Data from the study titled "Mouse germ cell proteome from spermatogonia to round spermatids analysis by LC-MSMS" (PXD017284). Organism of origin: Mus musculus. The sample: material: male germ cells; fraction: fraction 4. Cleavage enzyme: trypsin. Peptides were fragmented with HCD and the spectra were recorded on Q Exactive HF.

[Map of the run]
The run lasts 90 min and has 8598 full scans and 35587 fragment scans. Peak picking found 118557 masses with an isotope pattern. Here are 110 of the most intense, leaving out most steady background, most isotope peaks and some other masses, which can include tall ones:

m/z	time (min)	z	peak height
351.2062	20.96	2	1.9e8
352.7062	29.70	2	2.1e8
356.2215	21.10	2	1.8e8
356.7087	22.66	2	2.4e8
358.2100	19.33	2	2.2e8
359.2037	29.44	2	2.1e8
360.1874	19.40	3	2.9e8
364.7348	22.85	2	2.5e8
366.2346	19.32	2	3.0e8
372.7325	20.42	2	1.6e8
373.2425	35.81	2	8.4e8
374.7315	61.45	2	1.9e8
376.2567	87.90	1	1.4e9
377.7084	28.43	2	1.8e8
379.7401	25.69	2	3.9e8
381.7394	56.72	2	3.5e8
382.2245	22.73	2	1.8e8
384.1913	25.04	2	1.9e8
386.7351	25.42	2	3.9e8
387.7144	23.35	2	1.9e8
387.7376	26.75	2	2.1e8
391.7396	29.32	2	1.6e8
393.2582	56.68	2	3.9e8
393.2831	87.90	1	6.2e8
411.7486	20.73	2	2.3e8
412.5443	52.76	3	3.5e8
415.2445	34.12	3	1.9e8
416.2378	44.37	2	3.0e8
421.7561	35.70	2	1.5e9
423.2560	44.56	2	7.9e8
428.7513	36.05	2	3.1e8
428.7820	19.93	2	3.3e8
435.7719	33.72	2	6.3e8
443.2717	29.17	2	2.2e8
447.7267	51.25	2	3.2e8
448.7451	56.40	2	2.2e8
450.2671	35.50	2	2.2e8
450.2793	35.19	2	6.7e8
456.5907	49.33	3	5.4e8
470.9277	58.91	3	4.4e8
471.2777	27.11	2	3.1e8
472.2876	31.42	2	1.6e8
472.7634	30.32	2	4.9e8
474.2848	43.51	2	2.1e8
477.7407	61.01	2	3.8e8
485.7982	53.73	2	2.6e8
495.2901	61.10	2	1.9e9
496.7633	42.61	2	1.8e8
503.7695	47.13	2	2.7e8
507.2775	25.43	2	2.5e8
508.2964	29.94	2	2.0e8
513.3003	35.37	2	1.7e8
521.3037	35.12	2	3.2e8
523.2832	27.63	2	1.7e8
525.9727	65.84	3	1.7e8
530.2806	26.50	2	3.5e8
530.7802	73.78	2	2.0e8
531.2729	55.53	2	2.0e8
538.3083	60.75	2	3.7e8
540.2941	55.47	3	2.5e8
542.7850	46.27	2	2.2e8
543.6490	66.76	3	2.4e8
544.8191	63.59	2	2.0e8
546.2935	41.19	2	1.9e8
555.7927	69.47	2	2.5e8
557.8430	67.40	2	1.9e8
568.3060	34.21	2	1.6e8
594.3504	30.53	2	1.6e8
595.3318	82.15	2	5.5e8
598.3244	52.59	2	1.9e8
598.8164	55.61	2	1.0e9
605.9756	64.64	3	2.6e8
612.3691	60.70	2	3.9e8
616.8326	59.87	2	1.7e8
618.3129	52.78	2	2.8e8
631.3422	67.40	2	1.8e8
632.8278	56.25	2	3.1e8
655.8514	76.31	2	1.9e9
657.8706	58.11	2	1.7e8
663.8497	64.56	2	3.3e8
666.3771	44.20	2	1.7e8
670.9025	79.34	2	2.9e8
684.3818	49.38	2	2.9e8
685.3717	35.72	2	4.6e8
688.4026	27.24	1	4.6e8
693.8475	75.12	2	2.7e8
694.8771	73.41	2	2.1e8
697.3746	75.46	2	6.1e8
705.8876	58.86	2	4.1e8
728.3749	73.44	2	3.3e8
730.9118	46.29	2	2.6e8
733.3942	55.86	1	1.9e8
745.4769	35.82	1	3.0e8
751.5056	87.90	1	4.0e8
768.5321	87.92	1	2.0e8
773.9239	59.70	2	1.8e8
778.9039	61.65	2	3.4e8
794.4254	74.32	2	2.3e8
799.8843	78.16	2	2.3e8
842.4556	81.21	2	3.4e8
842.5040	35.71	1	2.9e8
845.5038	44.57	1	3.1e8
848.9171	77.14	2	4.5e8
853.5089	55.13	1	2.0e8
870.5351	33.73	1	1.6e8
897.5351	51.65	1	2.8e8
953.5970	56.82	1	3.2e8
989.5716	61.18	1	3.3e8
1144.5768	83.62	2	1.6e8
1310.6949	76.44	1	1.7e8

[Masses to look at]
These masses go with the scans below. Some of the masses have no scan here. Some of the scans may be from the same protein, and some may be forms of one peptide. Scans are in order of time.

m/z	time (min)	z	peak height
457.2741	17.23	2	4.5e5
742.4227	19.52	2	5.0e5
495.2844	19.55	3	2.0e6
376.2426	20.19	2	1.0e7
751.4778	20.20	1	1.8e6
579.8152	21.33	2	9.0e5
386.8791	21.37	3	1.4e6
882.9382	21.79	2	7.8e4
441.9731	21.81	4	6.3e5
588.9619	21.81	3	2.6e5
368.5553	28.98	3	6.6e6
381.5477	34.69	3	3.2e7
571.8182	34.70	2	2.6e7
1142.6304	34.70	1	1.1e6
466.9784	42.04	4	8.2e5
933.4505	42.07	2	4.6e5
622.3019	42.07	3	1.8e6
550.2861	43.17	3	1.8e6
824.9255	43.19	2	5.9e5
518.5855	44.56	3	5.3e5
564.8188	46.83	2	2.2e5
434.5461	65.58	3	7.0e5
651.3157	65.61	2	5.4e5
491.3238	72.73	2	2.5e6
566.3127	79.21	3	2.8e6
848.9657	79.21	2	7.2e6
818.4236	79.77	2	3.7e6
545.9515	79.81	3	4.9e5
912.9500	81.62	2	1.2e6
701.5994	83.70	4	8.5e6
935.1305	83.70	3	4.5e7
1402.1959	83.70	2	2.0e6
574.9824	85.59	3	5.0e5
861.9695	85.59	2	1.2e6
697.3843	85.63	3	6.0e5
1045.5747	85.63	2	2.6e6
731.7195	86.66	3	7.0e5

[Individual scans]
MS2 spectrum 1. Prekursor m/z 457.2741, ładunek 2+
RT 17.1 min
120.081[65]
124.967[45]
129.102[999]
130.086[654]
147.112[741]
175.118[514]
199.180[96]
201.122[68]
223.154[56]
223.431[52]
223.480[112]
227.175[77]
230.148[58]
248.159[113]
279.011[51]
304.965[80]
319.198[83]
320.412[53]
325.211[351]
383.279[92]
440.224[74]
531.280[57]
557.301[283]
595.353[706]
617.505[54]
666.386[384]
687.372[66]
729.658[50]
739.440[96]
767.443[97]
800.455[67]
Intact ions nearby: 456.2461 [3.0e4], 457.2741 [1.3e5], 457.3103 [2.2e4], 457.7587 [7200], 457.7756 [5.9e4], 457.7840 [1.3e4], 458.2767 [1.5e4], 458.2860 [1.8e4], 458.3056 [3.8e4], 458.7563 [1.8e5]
Assignments:
y1 147.112
y2 248.159
y3 319.198
y5 531.280
y6 687.372
y7 800.455
b2 227.175
b3 383.279
b5 595.353
b6 666.386
b7 767.443
y1-H2O 129.102
y1-NH3 130.086
y2-H2O 230.148
a2 199.180
a7 739.440
int(RPDA) 440.224
Candidates, best first:
* ILRPDATK [99%]

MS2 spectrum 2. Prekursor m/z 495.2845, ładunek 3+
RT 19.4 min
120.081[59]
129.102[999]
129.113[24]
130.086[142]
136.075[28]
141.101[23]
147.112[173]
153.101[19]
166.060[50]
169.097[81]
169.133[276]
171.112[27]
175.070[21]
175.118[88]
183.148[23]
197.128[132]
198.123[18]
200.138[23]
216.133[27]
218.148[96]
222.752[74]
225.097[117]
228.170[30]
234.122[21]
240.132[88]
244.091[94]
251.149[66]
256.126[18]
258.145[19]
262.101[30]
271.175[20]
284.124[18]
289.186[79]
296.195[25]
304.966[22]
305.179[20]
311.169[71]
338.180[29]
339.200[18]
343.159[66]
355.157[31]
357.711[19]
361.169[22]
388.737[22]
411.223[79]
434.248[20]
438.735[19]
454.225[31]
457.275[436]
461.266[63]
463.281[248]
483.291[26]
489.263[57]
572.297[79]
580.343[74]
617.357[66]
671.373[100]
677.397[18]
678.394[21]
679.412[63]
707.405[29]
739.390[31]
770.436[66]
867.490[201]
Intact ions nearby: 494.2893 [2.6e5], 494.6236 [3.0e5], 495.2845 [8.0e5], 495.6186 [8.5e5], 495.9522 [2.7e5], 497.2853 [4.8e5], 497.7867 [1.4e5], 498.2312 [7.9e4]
Assignments:
y1 147.112
y2 218.148
y3 289.186
y5 457.275
y6 572.297
y7 671.373
y8 770.436
y9 867.490
y9++ 434.248
b2 216.133
b5 489.263
b6 617.357
b7++ 357.711
y1-H2O 129.102
y1-NH3 130.086
y2-H2O 200.138
y3-H2O 271.175
b2-H2O 198.123
int(PAA) 240.132
int(SSS-H2O) 244.091
int(SSS) 262.101
int(DPA) 284.124
int(PVV) 296.195
int(PAAA) 311.169
int(DPAA) 355.157
int(SSSV) 361.169
int(PVVD) 411.223
Candidates, best first:
* KSSSVKPVVDPAAAK [99%]

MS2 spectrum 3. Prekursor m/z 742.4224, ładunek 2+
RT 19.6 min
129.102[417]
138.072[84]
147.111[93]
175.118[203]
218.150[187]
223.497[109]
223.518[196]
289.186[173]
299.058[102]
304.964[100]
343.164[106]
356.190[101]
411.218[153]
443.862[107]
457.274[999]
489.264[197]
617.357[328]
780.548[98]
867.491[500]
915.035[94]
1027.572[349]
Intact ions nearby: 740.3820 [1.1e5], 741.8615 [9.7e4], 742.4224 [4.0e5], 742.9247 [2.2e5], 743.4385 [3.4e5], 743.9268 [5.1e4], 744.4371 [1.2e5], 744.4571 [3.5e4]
The same neutral mass as scan 2, at another charge and at about the same time. Recurring here: that scan's b5, b6, y1, y2, y3, y5 and y9.
Assignments:
y1 147.111
y2 218.150
y3 289.186
y5 457.274
y9 867.491
b5 489.264
b6 617.357
b10 1027.572
y1-H2O 129.102
Candidates, best first:
* KSSSVKPVVDPAAAK [90%]

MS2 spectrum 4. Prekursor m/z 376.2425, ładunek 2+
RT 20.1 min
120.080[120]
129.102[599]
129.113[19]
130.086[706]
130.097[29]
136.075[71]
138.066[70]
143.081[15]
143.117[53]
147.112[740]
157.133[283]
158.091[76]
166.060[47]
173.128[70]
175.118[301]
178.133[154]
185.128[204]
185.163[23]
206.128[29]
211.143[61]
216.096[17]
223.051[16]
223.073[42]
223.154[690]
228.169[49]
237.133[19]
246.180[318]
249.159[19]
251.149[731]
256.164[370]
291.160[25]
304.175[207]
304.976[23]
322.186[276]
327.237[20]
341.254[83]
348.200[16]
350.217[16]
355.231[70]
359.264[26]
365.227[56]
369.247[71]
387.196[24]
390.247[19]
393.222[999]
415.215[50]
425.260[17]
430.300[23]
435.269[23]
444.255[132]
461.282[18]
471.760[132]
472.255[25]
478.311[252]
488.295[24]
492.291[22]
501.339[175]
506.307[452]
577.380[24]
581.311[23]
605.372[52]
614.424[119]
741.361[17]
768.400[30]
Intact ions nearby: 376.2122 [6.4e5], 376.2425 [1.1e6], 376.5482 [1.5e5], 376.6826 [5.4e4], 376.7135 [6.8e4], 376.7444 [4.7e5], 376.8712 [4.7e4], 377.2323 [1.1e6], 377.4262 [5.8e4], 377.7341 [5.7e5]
Assignments:
y1 147.112
y2 246.180
y3 359.264
y4 430.300
y5 501.339
y6 614.424
b2 251.149
b3 322.186
b4 393.222
b5 506.307
b6 605.372
y1-H2O 129.102
y1-NH3 130.086
y2-H2O 228.169
y3-H2O 341.254
b3-H2O 304.175
b5-H2O 488.295
a2 223.154
a4 365.227
a5 478.311
a6 577.380
int(AA) 143.081
int(LA-CO) 157.133
int(LA) 185.128
int(LAA) 256.164
int(AAIV) 355.231
int(LAAI) 369.247
Candidates, best first:
* HLAAIVK [99%]

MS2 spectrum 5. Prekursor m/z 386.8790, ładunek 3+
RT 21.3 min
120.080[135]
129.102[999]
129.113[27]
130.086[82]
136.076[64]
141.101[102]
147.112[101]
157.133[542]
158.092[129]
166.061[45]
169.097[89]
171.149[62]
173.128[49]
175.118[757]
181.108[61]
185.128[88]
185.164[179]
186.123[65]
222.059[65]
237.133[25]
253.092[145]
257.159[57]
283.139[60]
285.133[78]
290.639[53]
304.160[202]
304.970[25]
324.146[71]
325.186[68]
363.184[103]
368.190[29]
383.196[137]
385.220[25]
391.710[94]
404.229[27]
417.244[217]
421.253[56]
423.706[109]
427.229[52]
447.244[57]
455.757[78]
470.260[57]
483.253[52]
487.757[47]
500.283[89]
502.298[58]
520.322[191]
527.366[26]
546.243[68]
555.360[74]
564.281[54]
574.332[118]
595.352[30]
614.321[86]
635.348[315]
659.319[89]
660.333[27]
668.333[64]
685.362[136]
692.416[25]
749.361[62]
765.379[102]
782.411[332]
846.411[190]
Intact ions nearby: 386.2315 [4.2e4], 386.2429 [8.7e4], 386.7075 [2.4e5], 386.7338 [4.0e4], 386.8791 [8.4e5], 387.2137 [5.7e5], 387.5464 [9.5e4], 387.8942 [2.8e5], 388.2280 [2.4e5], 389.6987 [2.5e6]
Assignments:
y1 175.118
y2 304.160
y3 417.244
y4 564.281
y6 749.361
y7 846.411
y7++ 423.706
y8++ 487.757
b2 185.128
b6 595.352
y1-NH3 158.092
y4-CH4SO 500.283
y5-CH4SO 614.321
y6-CH4SO 685.362
y7-CH4SO 782.411
y7-CH4SO++ 391.710
y8-CH4SO++ 455.757
b7-NH3++ 363.184
a2 157.133
int(PAN) 283.139
imm(R) 129.113
Candidates, best first:
* ALKPANM[+15.9949]LER [99%]

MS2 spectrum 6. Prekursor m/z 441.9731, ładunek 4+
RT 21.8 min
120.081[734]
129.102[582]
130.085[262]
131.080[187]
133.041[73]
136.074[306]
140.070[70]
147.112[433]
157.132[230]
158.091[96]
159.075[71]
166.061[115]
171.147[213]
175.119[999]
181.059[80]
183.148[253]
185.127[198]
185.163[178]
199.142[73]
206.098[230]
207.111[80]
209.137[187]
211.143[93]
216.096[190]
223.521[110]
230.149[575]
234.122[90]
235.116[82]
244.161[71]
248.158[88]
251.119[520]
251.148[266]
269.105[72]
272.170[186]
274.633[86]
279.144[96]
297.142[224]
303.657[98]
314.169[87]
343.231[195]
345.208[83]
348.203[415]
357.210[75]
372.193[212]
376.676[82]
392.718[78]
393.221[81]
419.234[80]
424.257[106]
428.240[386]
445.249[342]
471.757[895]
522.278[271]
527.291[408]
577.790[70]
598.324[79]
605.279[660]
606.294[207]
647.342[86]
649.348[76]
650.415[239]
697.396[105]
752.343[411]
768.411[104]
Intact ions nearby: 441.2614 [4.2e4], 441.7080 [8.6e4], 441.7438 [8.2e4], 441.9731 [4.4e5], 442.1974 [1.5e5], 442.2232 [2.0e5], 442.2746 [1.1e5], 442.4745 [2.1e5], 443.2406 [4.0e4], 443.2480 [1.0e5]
Assignments:
y1 175.119
y5 527.291
y7++ 392.718
y8++ 428.240
y9++ 471.757
y10++ 522.278
b2 211.143
b3 348.203
b5++ 297.142
y1-NH3 158.091
y4-NH3++ 207.111
y8-H2O++ 419.234
y11-H2O++ 577.790
a2 183.148
Candidates, best first:
* PIHMNETSATRPSPAR [99%]

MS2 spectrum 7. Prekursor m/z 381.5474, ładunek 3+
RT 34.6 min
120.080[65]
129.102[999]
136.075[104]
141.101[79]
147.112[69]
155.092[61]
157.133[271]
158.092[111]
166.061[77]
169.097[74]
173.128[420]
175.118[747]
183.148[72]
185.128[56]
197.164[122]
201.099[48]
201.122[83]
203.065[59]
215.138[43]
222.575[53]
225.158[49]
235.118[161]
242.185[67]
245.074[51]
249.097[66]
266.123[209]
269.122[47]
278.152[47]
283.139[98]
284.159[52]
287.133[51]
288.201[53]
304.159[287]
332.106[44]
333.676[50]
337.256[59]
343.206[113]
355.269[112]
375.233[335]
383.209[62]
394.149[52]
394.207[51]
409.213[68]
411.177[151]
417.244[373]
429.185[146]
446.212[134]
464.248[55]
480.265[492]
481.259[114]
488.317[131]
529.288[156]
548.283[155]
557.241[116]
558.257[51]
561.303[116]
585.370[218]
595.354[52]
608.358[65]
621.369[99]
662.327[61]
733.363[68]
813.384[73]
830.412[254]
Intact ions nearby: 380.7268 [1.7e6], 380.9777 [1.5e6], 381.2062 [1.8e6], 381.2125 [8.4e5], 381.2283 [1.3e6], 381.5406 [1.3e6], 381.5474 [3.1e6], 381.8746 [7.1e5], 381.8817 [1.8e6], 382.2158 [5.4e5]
Against scan 5, the neutral mass is about 15.99 Da lighter. Recurring here: scan 5's b2, b6, y1, y2 and y3. Shifted by that mass: that scan's y4 to 548.283, y6 to 733.363, y7 to 830.412.
Assignments:
y1 175.118
y2 304.159
y3 417.244
y4 548.283
y5 662.327
y6 733.363
y7 830.412
b2 185.128
b6 595.354
y1-NH3 158.092
y2-NH3 287.133
y7-NH3 813.384
a2 157.133
int(PAN) 283.139
Candidates, best first:
* ALKPANMLER [99%]

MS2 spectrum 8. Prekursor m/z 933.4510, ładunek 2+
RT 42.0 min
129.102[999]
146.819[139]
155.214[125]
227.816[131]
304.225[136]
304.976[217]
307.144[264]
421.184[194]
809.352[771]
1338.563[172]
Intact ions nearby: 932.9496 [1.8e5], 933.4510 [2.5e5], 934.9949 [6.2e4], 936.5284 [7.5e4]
Assignments:
y2 307.144
y3 421.184
y7 809.352
y11 1338.563
y1-H2O 129.102
Candidates, best first:
* KLTALDYHNPSGFNC[+57.0215]K selected as M+1 [90%]

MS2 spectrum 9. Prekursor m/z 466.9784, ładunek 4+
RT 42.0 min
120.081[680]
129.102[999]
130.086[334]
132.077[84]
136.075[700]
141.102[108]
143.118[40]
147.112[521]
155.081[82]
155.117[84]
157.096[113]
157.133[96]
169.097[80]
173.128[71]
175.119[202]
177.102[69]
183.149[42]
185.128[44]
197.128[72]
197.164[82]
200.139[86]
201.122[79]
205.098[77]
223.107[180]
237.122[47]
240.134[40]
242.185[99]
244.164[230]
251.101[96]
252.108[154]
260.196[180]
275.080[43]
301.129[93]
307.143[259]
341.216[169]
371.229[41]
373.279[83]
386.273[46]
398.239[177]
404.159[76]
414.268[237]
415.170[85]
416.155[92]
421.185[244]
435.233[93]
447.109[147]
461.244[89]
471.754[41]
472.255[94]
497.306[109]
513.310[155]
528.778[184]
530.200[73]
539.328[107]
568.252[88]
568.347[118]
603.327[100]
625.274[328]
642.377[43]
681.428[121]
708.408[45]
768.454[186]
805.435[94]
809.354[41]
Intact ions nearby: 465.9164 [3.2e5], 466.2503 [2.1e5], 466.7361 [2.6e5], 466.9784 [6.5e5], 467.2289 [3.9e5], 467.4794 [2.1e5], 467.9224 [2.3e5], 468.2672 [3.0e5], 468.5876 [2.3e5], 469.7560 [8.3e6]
Assignments:
y1 147.112
y2 307.143
y3 421.185
y4 568.252
y5 625.274
y7 809.354
b2 242.185
b4 414.268
b6 642.377
b7 805.435
b8++ 471.754
b9++ 528.778
y1-H2O 129.102
y1-NH3 130.086
y3-NH3 404.159
a4 386.273
int(AL-CO) 157.133
int(GF-CO) 177.102
int(AL) 185.128
int(GF) 205.098
int(HN) 252.108
int(NC[+57.0215]) 275.080
int(YH) 301.129
int(YHN) 415.170
int(DYH) 416.155
int(DYHN) 530.200
imm(F) 120.081
imm(Y) 136.075
Candidates, best first:
* KLTALDYHNPSGFNC[+57.0215]K [99%]

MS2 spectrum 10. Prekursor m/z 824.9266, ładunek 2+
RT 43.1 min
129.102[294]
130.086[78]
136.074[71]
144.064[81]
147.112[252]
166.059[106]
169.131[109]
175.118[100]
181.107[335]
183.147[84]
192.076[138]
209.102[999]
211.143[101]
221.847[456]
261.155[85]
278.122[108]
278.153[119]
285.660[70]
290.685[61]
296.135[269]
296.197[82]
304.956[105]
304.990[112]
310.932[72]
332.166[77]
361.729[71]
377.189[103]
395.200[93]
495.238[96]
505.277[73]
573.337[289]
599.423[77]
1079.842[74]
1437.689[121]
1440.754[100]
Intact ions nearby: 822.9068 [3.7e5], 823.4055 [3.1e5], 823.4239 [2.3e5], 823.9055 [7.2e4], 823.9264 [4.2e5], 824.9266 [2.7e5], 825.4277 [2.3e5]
Assignments:
y1 147.112
y2 278.153
y5 573.337
y12 1440.754
b2 209.102
b3 296.135
b4 395.200
y1-H2O 129.102
y1-NH3 130.086
b3-H2O 278.122
b4-H2O 377.189
a2 181.107
int(PVV) 296.197
imm(Y) 136.074
Candidates, best first:
* AHSVYNFEKPVVMK [90%]

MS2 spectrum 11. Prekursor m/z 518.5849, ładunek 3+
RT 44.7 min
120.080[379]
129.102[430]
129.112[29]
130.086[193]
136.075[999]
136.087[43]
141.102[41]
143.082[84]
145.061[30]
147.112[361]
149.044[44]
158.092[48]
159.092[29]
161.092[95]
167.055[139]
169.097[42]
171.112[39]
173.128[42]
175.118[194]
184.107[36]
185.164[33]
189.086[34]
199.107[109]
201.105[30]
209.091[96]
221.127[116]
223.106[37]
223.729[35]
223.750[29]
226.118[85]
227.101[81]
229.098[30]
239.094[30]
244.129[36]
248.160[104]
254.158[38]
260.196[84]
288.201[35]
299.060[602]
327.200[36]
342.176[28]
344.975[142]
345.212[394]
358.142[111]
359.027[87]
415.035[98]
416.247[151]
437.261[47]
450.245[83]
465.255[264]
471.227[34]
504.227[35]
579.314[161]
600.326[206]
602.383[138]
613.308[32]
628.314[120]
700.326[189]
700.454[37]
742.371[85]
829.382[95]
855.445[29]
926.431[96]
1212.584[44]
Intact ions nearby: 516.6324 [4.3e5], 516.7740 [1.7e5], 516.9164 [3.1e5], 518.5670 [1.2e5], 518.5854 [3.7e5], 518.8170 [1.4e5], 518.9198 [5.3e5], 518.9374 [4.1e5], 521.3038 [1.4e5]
Assignments:
y1 175.118
y3 450.245
y4 613.308
y6 829.382
y7 926.431
b2 254.158
b4 465.255
b5 628.314
b8++ 471.227
y1-NH3 158.092
a1 129.112
a4 437.261
a5 600.326
imm(F) 120.080
imm(Y) 136.075
Candidates, best first:
* RPPNYPESYFQR [99%]
Apparently also in the isolation window: VNKPMELYYAPTK/3 at m/z 518.60, with y1 147.112, y2 248.160, y3 345.212, y4 416.247, y5 579.314, y6 742.371

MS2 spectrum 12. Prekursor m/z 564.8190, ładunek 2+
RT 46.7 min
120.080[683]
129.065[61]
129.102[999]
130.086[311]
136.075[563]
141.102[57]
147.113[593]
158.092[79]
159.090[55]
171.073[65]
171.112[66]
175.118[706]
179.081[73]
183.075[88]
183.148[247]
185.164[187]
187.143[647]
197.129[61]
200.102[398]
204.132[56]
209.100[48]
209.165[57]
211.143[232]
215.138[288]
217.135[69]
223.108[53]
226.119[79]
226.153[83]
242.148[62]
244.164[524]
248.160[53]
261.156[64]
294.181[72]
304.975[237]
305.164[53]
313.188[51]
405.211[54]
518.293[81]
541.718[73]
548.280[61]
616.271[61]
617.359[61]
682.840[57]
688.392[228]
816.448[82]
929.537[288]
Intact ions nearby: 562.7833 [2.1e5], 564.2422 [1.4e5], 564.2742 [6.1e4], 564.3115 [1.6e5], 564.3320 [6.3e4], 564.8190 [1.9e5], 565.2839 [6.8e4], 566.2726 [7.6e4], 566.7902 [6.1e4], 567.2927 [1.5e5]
Assignments:
y1 175.118
y3 405.211
y4 518.293
y5 617.359
y6 688.392
y7 816.448
y8 929.537
b2 200.102
b3 313.188
y1-NH3 158.092
b2-NH3 183.075
Candidates, best first:
* AQLQAVLTER [99%]

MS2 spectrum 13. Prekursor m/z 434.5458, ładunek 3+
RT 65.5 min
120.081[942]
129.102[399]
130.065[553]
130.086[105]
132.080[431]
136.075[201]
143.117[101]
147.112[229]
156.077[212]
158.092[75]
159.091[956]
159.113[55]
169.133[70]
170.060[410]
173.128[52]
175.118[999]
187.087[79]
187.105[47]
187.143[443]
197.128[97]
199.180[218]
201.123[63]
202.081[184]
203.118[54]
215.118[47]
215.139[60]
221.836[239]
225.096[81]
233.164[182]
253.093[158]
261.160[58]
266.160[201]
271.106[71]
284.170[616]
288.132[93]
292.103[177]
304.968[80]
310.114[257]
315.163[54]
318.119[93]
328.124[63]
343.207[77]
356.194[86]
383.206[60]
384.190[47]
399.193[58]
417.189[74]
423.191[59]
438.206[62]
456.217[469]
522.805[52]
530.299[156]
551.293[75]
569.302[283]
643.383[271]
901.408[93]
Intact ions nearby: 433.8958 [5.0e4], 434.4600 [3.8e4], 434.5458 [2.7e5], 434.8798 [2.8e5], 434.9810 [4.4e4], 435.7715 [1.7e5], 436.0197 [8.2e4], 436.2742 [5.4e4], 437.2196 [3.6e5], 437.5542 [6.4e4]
Assignments:
y1 147.112
y2 284.170
y3 399.193
y4 456.217
y5 569.302
y8 901.408
b2 288.132
y1-H2O 129.102
y1-NH3 130.086
y2-H2O 266.160
y4-H2O 438.206
y5-H2O 551.293
b3-H2O 383.206
int(GDH) 310.114
int(LSN) 315.163
imm(W) 159.091
Candidates, best first:
* WTLSNMLGDHK [99%]

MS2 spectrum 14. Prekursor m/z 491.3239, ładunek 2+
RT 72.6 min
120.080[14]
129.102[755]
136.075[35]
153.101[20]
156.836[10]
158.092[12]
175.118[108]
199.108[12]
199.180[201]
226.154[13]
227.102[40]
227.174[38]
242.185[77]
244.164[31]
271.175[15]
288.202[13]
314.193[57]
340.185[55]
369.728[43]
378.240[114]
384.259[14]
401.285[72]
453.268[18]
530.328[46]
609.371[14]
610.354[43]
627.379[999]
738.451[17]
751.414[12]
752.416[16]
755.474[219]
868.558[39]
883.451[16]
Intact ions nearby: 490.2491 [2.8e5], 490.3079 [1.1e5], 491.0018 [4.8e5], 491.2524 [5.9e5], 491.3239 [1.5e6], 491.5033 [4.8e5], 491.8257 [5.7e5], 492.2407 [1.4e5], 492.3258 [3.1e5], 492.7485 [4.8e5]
Assignments:
y1 175.118
y2 288.202
y3 401.285
b2 227.102
b3 340.185
b4 453.268
y1-NH3 158.092
y2-NH3 271.175
y3-NH3 384.259
a2 199.108
Candidates, best first:
* PELIKIIR [90%]

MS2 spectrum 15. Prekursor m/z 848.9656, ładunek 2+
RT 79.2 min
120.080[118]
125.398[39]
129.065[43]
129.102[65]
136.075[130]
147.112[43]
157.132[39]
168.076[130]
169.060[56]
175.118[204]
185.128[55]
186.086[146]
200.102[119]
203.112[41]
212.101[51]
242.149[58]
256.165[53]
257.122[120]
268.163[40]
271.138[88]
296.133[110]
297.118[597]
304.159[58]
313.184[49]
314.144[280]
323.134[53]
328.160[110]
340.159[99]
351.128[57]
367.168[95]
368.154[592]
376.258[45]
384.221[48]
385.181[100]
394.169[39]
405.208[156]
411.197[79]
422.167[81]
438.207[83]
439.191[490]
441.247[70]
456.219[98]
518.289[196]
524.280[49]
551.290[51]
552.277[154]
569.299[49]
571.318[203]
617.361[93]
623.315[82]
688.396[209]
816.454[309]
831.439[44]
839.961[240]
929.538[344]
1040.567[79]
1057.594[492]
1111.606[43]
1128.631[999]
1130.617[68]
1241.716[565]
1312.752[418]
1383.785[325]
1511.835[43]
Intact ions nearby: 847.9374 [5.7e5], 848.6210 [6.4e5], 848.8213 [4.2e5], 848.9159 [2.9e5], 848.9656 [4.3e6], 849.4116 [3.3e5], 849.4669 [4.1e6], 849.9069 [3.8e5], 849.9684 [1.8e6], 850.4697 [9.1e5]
Relative to scan 12, this peptide measures about 568.29 Da heavier. Shared peaks include that scan's y1, y3, y4, y5, y6, y7 and y8.
Assignments:
y1 175.118
y2 304.159
y3 405.208
y4 518.289
y5 617.361
y6 688.396
y7 816.454
y8 929.538
y9 1057.594
y10 1128.631
y11 1241.716
y12 1312.752
y13 1383.785
y14 1511.835
b2 186.086
b3 314.144
b4 385.181
b5 456.219
b6 569.299
y9-NH3 1040.567
y10-NH3 1111.606
b2-H2O 168.076
b2-NH3 169.060
b3-H2O 296.133
b3-NH3 297.118
b4-H2O 367.168
b4-NH3 368.154
b5-H2O 438.207
b5-NH3 439.191
b6-H2O 551.290
b6-NH3 552.277
b7-NH3 623.315
precursor-H2O++ 839.961
int(AL-CO) 157.132
int(AL) 185.128
int(QA) 200.102
int(QL) 242.149
int(AAL) 256.165
int(GQA) 257.122
int(QAA) 271.138
int(LAQ) 313.184
int(GQAA) 328.160
int(QAAL) 384.221
int(AQLQ) 441.247
Candidates, best first:
* QGQAALAQLQAVLTER [99%]

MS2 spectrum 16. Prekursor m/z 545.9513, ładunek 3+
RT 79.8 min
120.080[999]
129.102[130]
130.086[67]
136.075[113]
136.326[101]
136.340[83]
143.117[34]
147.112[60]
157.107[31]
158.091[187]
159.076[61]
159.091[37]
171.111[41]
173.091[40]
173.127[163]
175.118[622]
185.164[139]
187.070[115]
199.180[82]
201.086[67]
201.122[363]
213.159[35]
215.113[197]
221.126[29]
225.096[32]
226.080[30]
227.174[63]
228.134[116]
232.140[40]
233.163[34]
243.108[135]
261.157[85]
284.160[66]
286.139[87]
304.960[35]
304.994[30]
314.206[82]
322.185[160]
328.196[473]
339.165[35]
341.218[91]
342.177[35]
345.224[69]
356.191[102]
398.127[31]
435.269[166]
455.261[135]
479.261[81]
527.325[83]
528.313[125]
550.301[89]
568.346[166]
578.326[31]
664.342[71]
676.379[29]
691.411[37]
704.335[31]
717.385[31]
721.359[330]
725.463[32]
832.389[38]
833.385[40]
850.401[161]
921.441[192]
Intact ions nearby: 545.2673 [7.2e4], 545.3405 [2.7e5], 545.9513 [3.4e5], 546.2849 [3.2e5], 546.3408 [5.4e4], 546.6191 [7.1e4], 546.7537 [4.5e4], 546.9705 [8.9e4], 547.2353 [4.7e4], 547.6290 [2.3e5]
Assignments:
y1 175.118
y2 322.185
y3 435.269
y4 550.301
y5 664.342
y6 721.359
y7 850.401
y8 921.441
b2 213.159
b3 341.218
b4 455.261
b5 568.346
y1-H2O 157.107
y1-NH3 158.091
y6-NH3 704.335
y7-H2O 832.389
y7-NH3 833.385
a2 185.164
int(EG-CO) 159.076
int(AE-CO) 173.091
int(EG) 187.070
int(AE) 201.086
int(QN-CO) 215.113
int(VQ) 228.134
int(LF-CO) 233.163
int(QN) 243.108
int(LF) 261.157
int(VQN) 342.177
int(QNL) 356.191
imm(F) 120.080
Candidates, best first:
* LVQNLFAEGNDLFR [99%]

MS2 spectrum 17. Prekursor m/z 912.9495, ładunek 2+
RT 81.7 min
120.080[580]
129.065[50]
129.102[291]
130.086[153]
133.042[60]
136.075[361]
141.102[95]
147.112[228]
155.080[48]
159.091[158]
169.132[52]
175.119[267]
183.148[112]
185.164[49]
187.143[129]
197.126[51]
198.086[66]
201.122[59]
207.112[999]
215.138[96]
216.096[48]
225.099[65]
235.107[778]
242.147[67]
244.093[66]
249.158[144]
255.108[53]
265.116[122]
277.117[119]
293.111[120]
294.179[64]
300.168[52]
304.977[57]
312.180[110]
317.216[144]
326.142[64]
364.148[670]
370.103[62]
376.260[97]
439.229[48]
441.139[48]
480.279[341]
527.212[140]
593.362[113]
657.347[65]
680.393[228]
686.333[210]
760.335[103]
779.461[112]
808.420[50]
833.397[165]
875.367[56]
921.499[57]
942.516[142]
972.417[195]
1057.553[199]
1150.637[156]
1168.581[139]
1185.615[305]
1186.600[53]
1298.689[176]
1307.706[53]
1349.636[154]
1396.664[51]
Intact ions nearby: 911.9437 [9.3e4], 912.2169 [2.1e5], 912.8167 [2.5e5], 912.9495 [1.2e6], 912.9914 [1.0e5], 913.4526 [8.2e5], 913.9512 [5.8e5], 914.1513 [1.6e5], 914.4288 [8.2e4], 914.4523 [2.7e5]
Assignments:
y1 147.112
y3 317.216
y4 480.279
y5 593.362
y6 680.393
y7 779.461
y8 942.516
y9 1057.553
y10 1185.615
y11 1298.689
b2 235.107
b3 364.148
b4 527.212
y1-H2O 129.102
y1-NH3 130.086
y10-NH3 1168.581
a2 207.112
int(SI) 201.122
int(QD-CO) 216.096
int(IQ) 242.147
int(QD) 244.093
int(EY-CO) 265.116
int(FE) 277.117
int(EY) 293.111
imm(F) 120.080
imm(Y) 136.075
Candidates, best first:
* SFEYIQDYVSIYGLK [99%]

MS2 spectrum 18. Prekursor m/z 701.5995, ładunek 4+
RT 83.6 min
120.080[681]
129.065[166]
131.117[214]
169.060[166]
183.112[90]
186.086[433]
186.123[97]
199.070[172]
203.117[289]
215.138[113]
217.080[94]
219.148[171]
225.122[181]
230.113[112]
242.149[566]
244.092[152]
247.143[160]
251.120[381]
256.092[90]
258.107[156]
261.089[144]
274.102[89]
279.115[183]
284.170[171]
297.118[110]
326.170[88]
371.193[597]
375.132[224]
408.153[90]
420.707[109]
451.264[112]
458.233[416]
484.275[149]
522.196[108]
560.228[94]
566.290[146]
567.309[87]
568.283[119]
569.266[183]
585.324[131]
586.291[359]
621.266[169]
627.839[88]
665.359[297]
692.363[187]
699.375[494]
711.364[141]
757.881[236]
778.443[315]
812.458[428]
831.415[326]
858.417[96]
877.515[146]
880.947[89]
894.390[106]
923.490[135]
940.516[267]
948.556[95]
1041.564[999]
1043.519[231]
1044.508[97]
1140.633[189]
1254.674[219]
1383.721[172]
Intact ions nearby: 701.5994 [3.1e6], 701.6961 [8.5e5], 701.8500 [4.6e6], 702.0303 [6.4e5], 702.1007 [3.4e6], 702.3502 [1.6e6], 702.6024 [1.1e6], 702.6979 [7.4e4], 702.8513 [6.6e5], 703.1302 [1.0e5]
Assignments:
y2 284.170
y4 458.233
y5 586.291
y6 699.375
y7 812.458
y8 940.516
y9 1041.564
y10 1140.633
y11 1254.674
y11++ 627.839
y12 1383.721
y12++ 692.363
y13++ 757.881
y14++ 831.415
y15++ 880.947
b2 242.149
b3 371.193
b4 484.275
b5 585.324
b8 858.417
y5-H2O 568.283
y5-NH3 569.266
y8-NH3 923.490
b2-NH3 225.122
b5-H2O 567.309
b7-H2O 711.364
int(GQ) 186.086
int(SE-H2O) 199.070
int(LT) 215.138
int(SE) 217.080
int(VF-CO) 219.148
int(TQ) 230.113
int(EN) 244.092
int(VF) 247.143
int(FM-CO) 251.120
int(GSE-H2O) 256.092
int(QE) 258.107
int(ME) 261.089
int(GSE) 274.102
int(FM) 279.115
int(MEN) 375.132
int(FMEN) 522.196
imm(F) 120.080
Candidates, best first:
* LQELTGSEGQVFMENVTQLLQSSHK [99%]

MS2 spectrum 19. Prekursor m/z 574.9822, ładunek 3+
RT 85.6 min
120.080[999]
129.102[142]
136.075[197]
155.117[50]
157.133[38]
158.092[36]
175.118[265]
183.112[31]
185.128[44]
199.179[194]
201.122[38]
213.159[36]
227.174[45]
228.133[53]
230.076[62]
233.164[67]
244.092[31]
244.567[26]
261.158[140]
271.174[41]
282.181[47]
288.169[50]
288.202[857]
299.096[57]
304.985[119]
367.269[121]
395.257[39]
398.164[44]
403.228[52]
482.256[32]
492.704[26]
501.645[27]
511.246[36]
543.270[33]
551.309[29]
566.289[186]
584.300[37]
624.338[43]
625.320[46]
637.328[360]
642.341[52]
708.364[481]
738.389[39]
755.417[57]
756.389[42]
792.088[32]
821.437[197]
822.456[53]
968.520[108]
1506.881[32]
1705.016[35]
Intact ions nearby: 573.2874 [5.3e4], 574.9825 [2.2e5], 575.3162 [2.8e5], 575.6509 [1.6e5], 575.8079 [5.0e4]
Assignments:
y1 175.118
y2 288.202
y3 403.228
y4 566.289
y5 637.328
y6 708.364
y7 821.437
y8 968.520
b2 227.174
b5 543.270
b6 642.341
b7 755.417
y1-NH3 158.092
y2-NH3 271.174
b6-H2O 624.338
b6-NH3 625.320
b7-NH3 738.389
a2 199.179
int(LA-CO) 157.133
int(LA) 185.128
int(VL) 213.159
int(LN) 228.133
int(ND) 230.076
int(LF-CO) 233.164
int(LF) 261.158
imm(F) 120.080
imm(Y) 136.075
Candidates, best first:
* LLNDSVLFLAAYDLR [99%]

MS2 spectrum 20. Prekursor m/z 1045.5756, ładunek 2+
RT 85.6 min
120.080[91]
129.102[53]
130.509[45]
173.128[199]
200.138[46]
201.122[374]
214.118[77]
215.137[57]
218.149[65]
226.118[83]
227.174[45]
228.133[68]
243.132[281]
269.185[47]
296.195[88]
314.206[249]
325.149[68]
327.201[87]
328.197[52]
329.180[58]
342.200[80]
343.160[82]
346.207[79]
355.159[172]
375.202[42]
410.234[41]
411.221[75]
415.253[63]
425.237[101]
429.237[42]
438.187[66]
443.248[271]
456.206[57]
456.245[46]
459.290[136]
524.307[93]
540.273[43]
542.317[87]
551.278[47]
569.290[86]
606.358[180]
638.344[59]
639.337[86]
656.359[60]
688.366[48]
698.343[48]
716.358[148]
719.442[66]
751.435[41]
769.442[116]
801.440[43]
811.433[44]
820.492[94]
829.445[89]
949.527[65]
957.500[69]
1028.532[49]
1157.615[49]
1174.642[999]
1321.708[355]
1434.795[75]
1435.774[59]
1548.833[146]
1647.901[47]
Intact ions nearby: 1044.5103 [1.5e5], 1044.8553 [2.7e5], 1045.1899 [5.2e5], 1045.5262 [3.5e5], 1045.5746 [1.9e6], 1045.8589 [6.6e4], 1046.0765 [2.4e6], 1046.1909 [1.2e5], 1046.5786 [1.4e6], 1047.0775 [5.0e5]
Assignments:
y2 218.149
y3 346.207
y4 459.290
y5 606.358
y6 719.442
y7 820.492
y8 949.527
y10 1174.642
y11 1321.708
y12 1434.795
y13 1548.833
y14 1647.901
b2 201.122
b3 314.206
b4 443.248
b5 542.317
b6 656.359
b7 769.442
y1-H2O 129.102
y2-H2O 200.138
y3-H2O 328.197
y3-NH3 329.180
y10-NH3 1157.615
b3-H2O 296.195
b4-H2O 425.237
b5-H2O 524.307
b6-H2O 638.344
b6-NH3 639.337
b7-H2O 751.435
a2 173.128
a4 415.253
int(VN) 214.118
int(TL) 215.137
int(PQ) 226.118
int(LL) 227.174
int(NL) 228.133
int(LE) 243.132
int(EVN-H2O) 325.149
int(VNL) 327.201
int(LEV) 342.200
int(EVN) 343.160
int(PQE) 355.159
int(NLF) 375.202
int(PQET) 456.206
int(LEVN) 456.245
int(PQETL) 569.290
int(PQETLF) 716.358
imm(F) 120.080
Candidates, best first:
* SLLEVNLFPQETLFLQAK [99%]

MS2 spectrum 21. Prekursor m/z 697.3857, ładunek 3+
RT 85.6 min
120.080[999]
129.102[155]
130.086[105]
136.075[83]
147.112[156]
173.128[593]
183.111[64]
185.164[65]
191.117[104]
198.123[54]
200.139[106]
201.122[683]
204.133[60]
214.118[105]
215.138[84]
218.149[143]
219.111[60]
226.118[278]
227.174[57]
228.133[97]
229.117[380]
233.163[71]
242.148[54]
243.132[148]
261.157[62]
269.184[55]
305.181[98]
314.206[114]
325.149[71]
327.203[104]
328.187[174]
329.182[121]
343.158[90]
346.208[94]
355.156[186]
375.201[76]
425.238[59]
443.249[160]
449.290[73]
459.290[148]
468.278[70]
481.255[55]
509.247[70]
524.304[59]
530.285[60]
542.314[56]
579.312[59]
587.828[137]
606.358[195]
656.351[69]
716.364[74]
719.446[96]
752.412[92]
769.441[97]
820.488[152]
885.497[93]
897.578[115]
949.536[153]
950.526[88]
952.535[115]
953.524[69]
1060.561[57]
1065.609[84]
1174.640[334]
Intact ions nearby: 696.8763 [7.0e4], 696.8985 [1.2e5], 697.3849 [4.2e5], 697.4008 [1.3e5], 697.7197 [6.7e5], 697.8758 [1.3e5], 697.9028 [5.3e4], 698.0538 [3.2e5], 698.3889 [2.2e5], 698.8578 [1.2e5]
Same neutral mass as scan 20, in a different charge state and at about the same time. The peaks in common include scan 20's y2, y3, y4, y5, y6, y7, y8 and y10.
Assignments:
y1 147.112
y2 218.149
y3 346.208
y4 459.290
y5 606.358
y6 719.446
y7 820.488
y8 949.536
y10 1174.640
y10++ 587.828
b2 201.122
b3 314.206
b4 443.249
b5 542.314
b6 656.351
b7 769.441
y1-H2O 129.102
y1-NH3 130.086
y2-H2O 200.139
y3-NH3 329.182
y9-NH3 1060.561
y10-NH3++ 579.312
b2-H2O 183.111
b4-H2O 425.238
b5-H2O 524.304
b7-NH3 752.412
a2 173.128
int(PQ-CO) 198.123
int(VN) 214.118
int(TL) 215.138
int(PQ) 226.118
int(LL) 227.174
int(NL) 228.133
int(EV) 229.117
int(LF-CO) 233.163
int(LQ) 242.148
int(LE) 243.132
int(LF) 261.157
int(EVN-H2O) 325.149
int(VNL) 327.203
int(EVN) 343.158
int(NLF) 375.201
imm(F) 120.080
Candidates, best first:
* SLLEVNLFPQETLFLQAK [99%]

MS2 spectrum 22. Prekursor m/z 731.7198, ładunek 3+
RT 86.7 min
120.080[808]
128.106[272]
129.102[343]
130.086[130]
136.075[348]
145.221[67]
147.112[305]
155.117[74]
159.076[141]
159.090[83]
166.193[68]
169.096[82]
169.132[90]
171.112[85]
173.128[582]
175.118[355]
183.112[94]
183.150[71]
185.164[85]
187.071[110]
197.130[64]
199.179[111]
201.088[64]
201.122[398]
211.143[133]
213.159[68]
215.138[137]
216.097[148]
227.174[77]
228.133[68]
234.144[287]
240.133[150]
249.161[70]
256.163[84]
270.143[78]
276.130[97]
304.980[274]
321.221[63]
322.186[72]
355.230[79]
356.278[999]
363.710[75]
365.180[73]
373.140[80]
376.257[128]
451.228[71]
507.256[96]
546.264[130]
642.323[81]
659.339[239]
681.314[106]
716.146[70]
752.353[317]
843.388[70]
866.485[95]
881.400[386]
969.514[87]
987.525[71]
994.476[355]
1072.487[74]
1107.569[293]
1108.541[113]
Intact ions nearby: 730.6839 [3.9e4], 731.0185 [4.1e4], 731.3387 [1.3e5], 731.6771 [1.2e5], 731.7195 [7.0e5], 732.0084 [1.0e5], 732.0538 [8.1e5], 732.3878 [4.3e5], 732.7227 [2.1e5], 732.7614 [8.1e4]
Assignments:
y1 175.118
y2 322.186
y3 451.228
y5 681.314
y6 752.353
y7 881.400
y8 994.476
y9 1107.569
b5 546.264
b6 659.339
b9 987.525
b6-NH3 642.323
b9-H2O 969.514
int(QLI) 355.230
imm(F) 120.080
Candidates, best first:
* QAAFQLISQVILEATEEFR [99%]

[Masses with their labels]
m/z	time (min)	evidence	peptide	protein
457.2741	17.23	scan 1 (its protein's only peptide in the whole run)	ILRPDATK	Ddr1 (rests on one peptide)
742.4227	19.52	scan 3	KSSSVKPVVDPAAAK	Ciapin1
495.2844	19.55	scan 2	KSSSVKPVVDPAAAK	Ciapin1
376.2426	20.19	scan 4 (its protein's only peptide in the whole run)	HLAAIVK	Trim6 (rests on one peptide)
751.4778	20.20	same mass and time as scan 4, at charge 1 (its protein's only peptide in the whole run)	HLAAIVK	Trim6 (rests on one peptide)
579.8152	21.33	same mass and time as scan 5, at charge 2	ALKPANM[+15.9949]LER	Naa15
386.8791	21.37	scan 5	ALKPANM[+15.9949]LER	Naa15
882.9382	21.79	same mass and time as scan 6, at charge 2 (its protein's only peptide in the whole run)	PIHMNETSATRPSPAR	Kmt2c (rests on one peptide)
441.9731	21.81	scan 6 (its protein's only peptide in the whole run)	PIHMNETSATRPSPAR	Kmt2c (rests on one peptide)
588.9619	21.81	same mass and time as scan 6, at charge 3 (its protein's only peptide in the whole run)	PIHMNETSATRPSPAR	Kmt2c (rests on one peptide)
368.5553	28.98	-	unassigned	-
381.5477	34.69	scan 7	ALKPANMLER	Naa15
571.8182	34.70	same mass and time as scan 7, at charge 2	ALKPANMLER	Naa15
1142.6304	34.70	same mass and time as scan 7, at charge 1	ALKPANMLER	Naa15
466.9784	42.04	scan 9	KLTALDYHNPSGFNC[+57.0215]K	RTRAF
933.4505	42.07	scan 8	KLTALDYHNPSGFNC[+57.0215]K selected as M+1	RTRAF
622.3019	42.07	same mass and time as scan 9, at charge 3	KLTALDYHNPSGFNC[+57.0215]K	RTRAF
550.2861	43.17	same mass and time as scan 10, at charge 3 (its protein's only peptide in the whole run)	AHSVYNFEKPVVMK	Orc4 (rests on one peptide)
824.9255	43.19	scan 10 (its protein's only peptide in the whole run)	AHSVYNFEKPVVMK	Orc4 (rests on one peptide)
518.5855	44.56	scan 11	RPPNYPESYFQR	Washc5
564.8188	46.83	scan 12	AQLQAVLTER	Tbcc
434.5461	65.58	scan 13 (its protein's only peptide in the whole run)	WTLSNMLGDHK	Chmp7 (rests on one peptide)
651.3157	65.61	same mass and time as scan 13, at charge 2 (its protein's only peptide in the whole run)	WTLSNMLGDHK	Chmp7 (rests on one peptide)
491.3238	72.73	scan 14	PELIKIIR	-
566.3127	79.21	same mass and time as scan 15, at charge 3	QGQAALAQLQAVLTER	Tbcc
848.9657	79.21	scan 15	QGQAALAQLQAVLTER	Tbcc
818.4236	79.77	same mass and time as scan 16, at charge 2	LVQNLFAEGNDLFR	Zc3h7b
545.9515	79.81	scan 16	LVQNLFAEGNDLFR	Zc3h7b
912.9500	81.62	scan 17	SFEYIQDYVSIYGLK	Washc5
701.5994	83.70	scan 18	LQELTGSEGQVFMENVTQLLQSSHK	Ciapin1
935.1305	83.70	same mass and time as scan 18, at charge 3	LQELTGSEGQVFMENVTQLLQSSHK	Ciapin1
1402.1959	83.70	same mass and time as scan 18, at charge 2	LQELTGSEGQVFMENVTQLLQSSHK	Ciapin1
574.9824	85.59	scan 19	LLNDSVLFLAAYDLR	Tbcc
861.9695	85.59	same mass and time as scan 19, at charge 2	LLNDSVLFLAAYDLR	Tbcc
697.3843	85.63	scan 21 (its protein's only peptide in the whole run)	SLLEVNLFPQETLFLQAK	Faf1 (rests on one peptide)
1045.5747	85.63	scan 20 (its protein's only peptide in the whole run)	SLLEVNLFPQETLFLQAK	Faf1 (rests on one peptide)
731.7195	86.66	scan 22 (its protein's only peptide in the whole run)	QAAFQLISQVILEATEEFR	Akap1 (rests on one peptide)

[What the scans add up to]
- Scans 2, 3 and 18: 2 peptides of Anamorsin (Ciapin1, Q8WTY4). These scans cover residues 32-56 and 180-194 of its 309 residues.
- Scans 11 and 17: 2 peptides of WASH complex subunit 5 (Washc5, Q8C2E7). These scans cover residues 203-214 and 754-768 of its 1159 residues.
- Scans 12, 15 and 19: 3 peptides of Tubulin-specific chaperone C (Tbcc, Q8VCN9). These scans cover residues 96-126 of its 341 residues.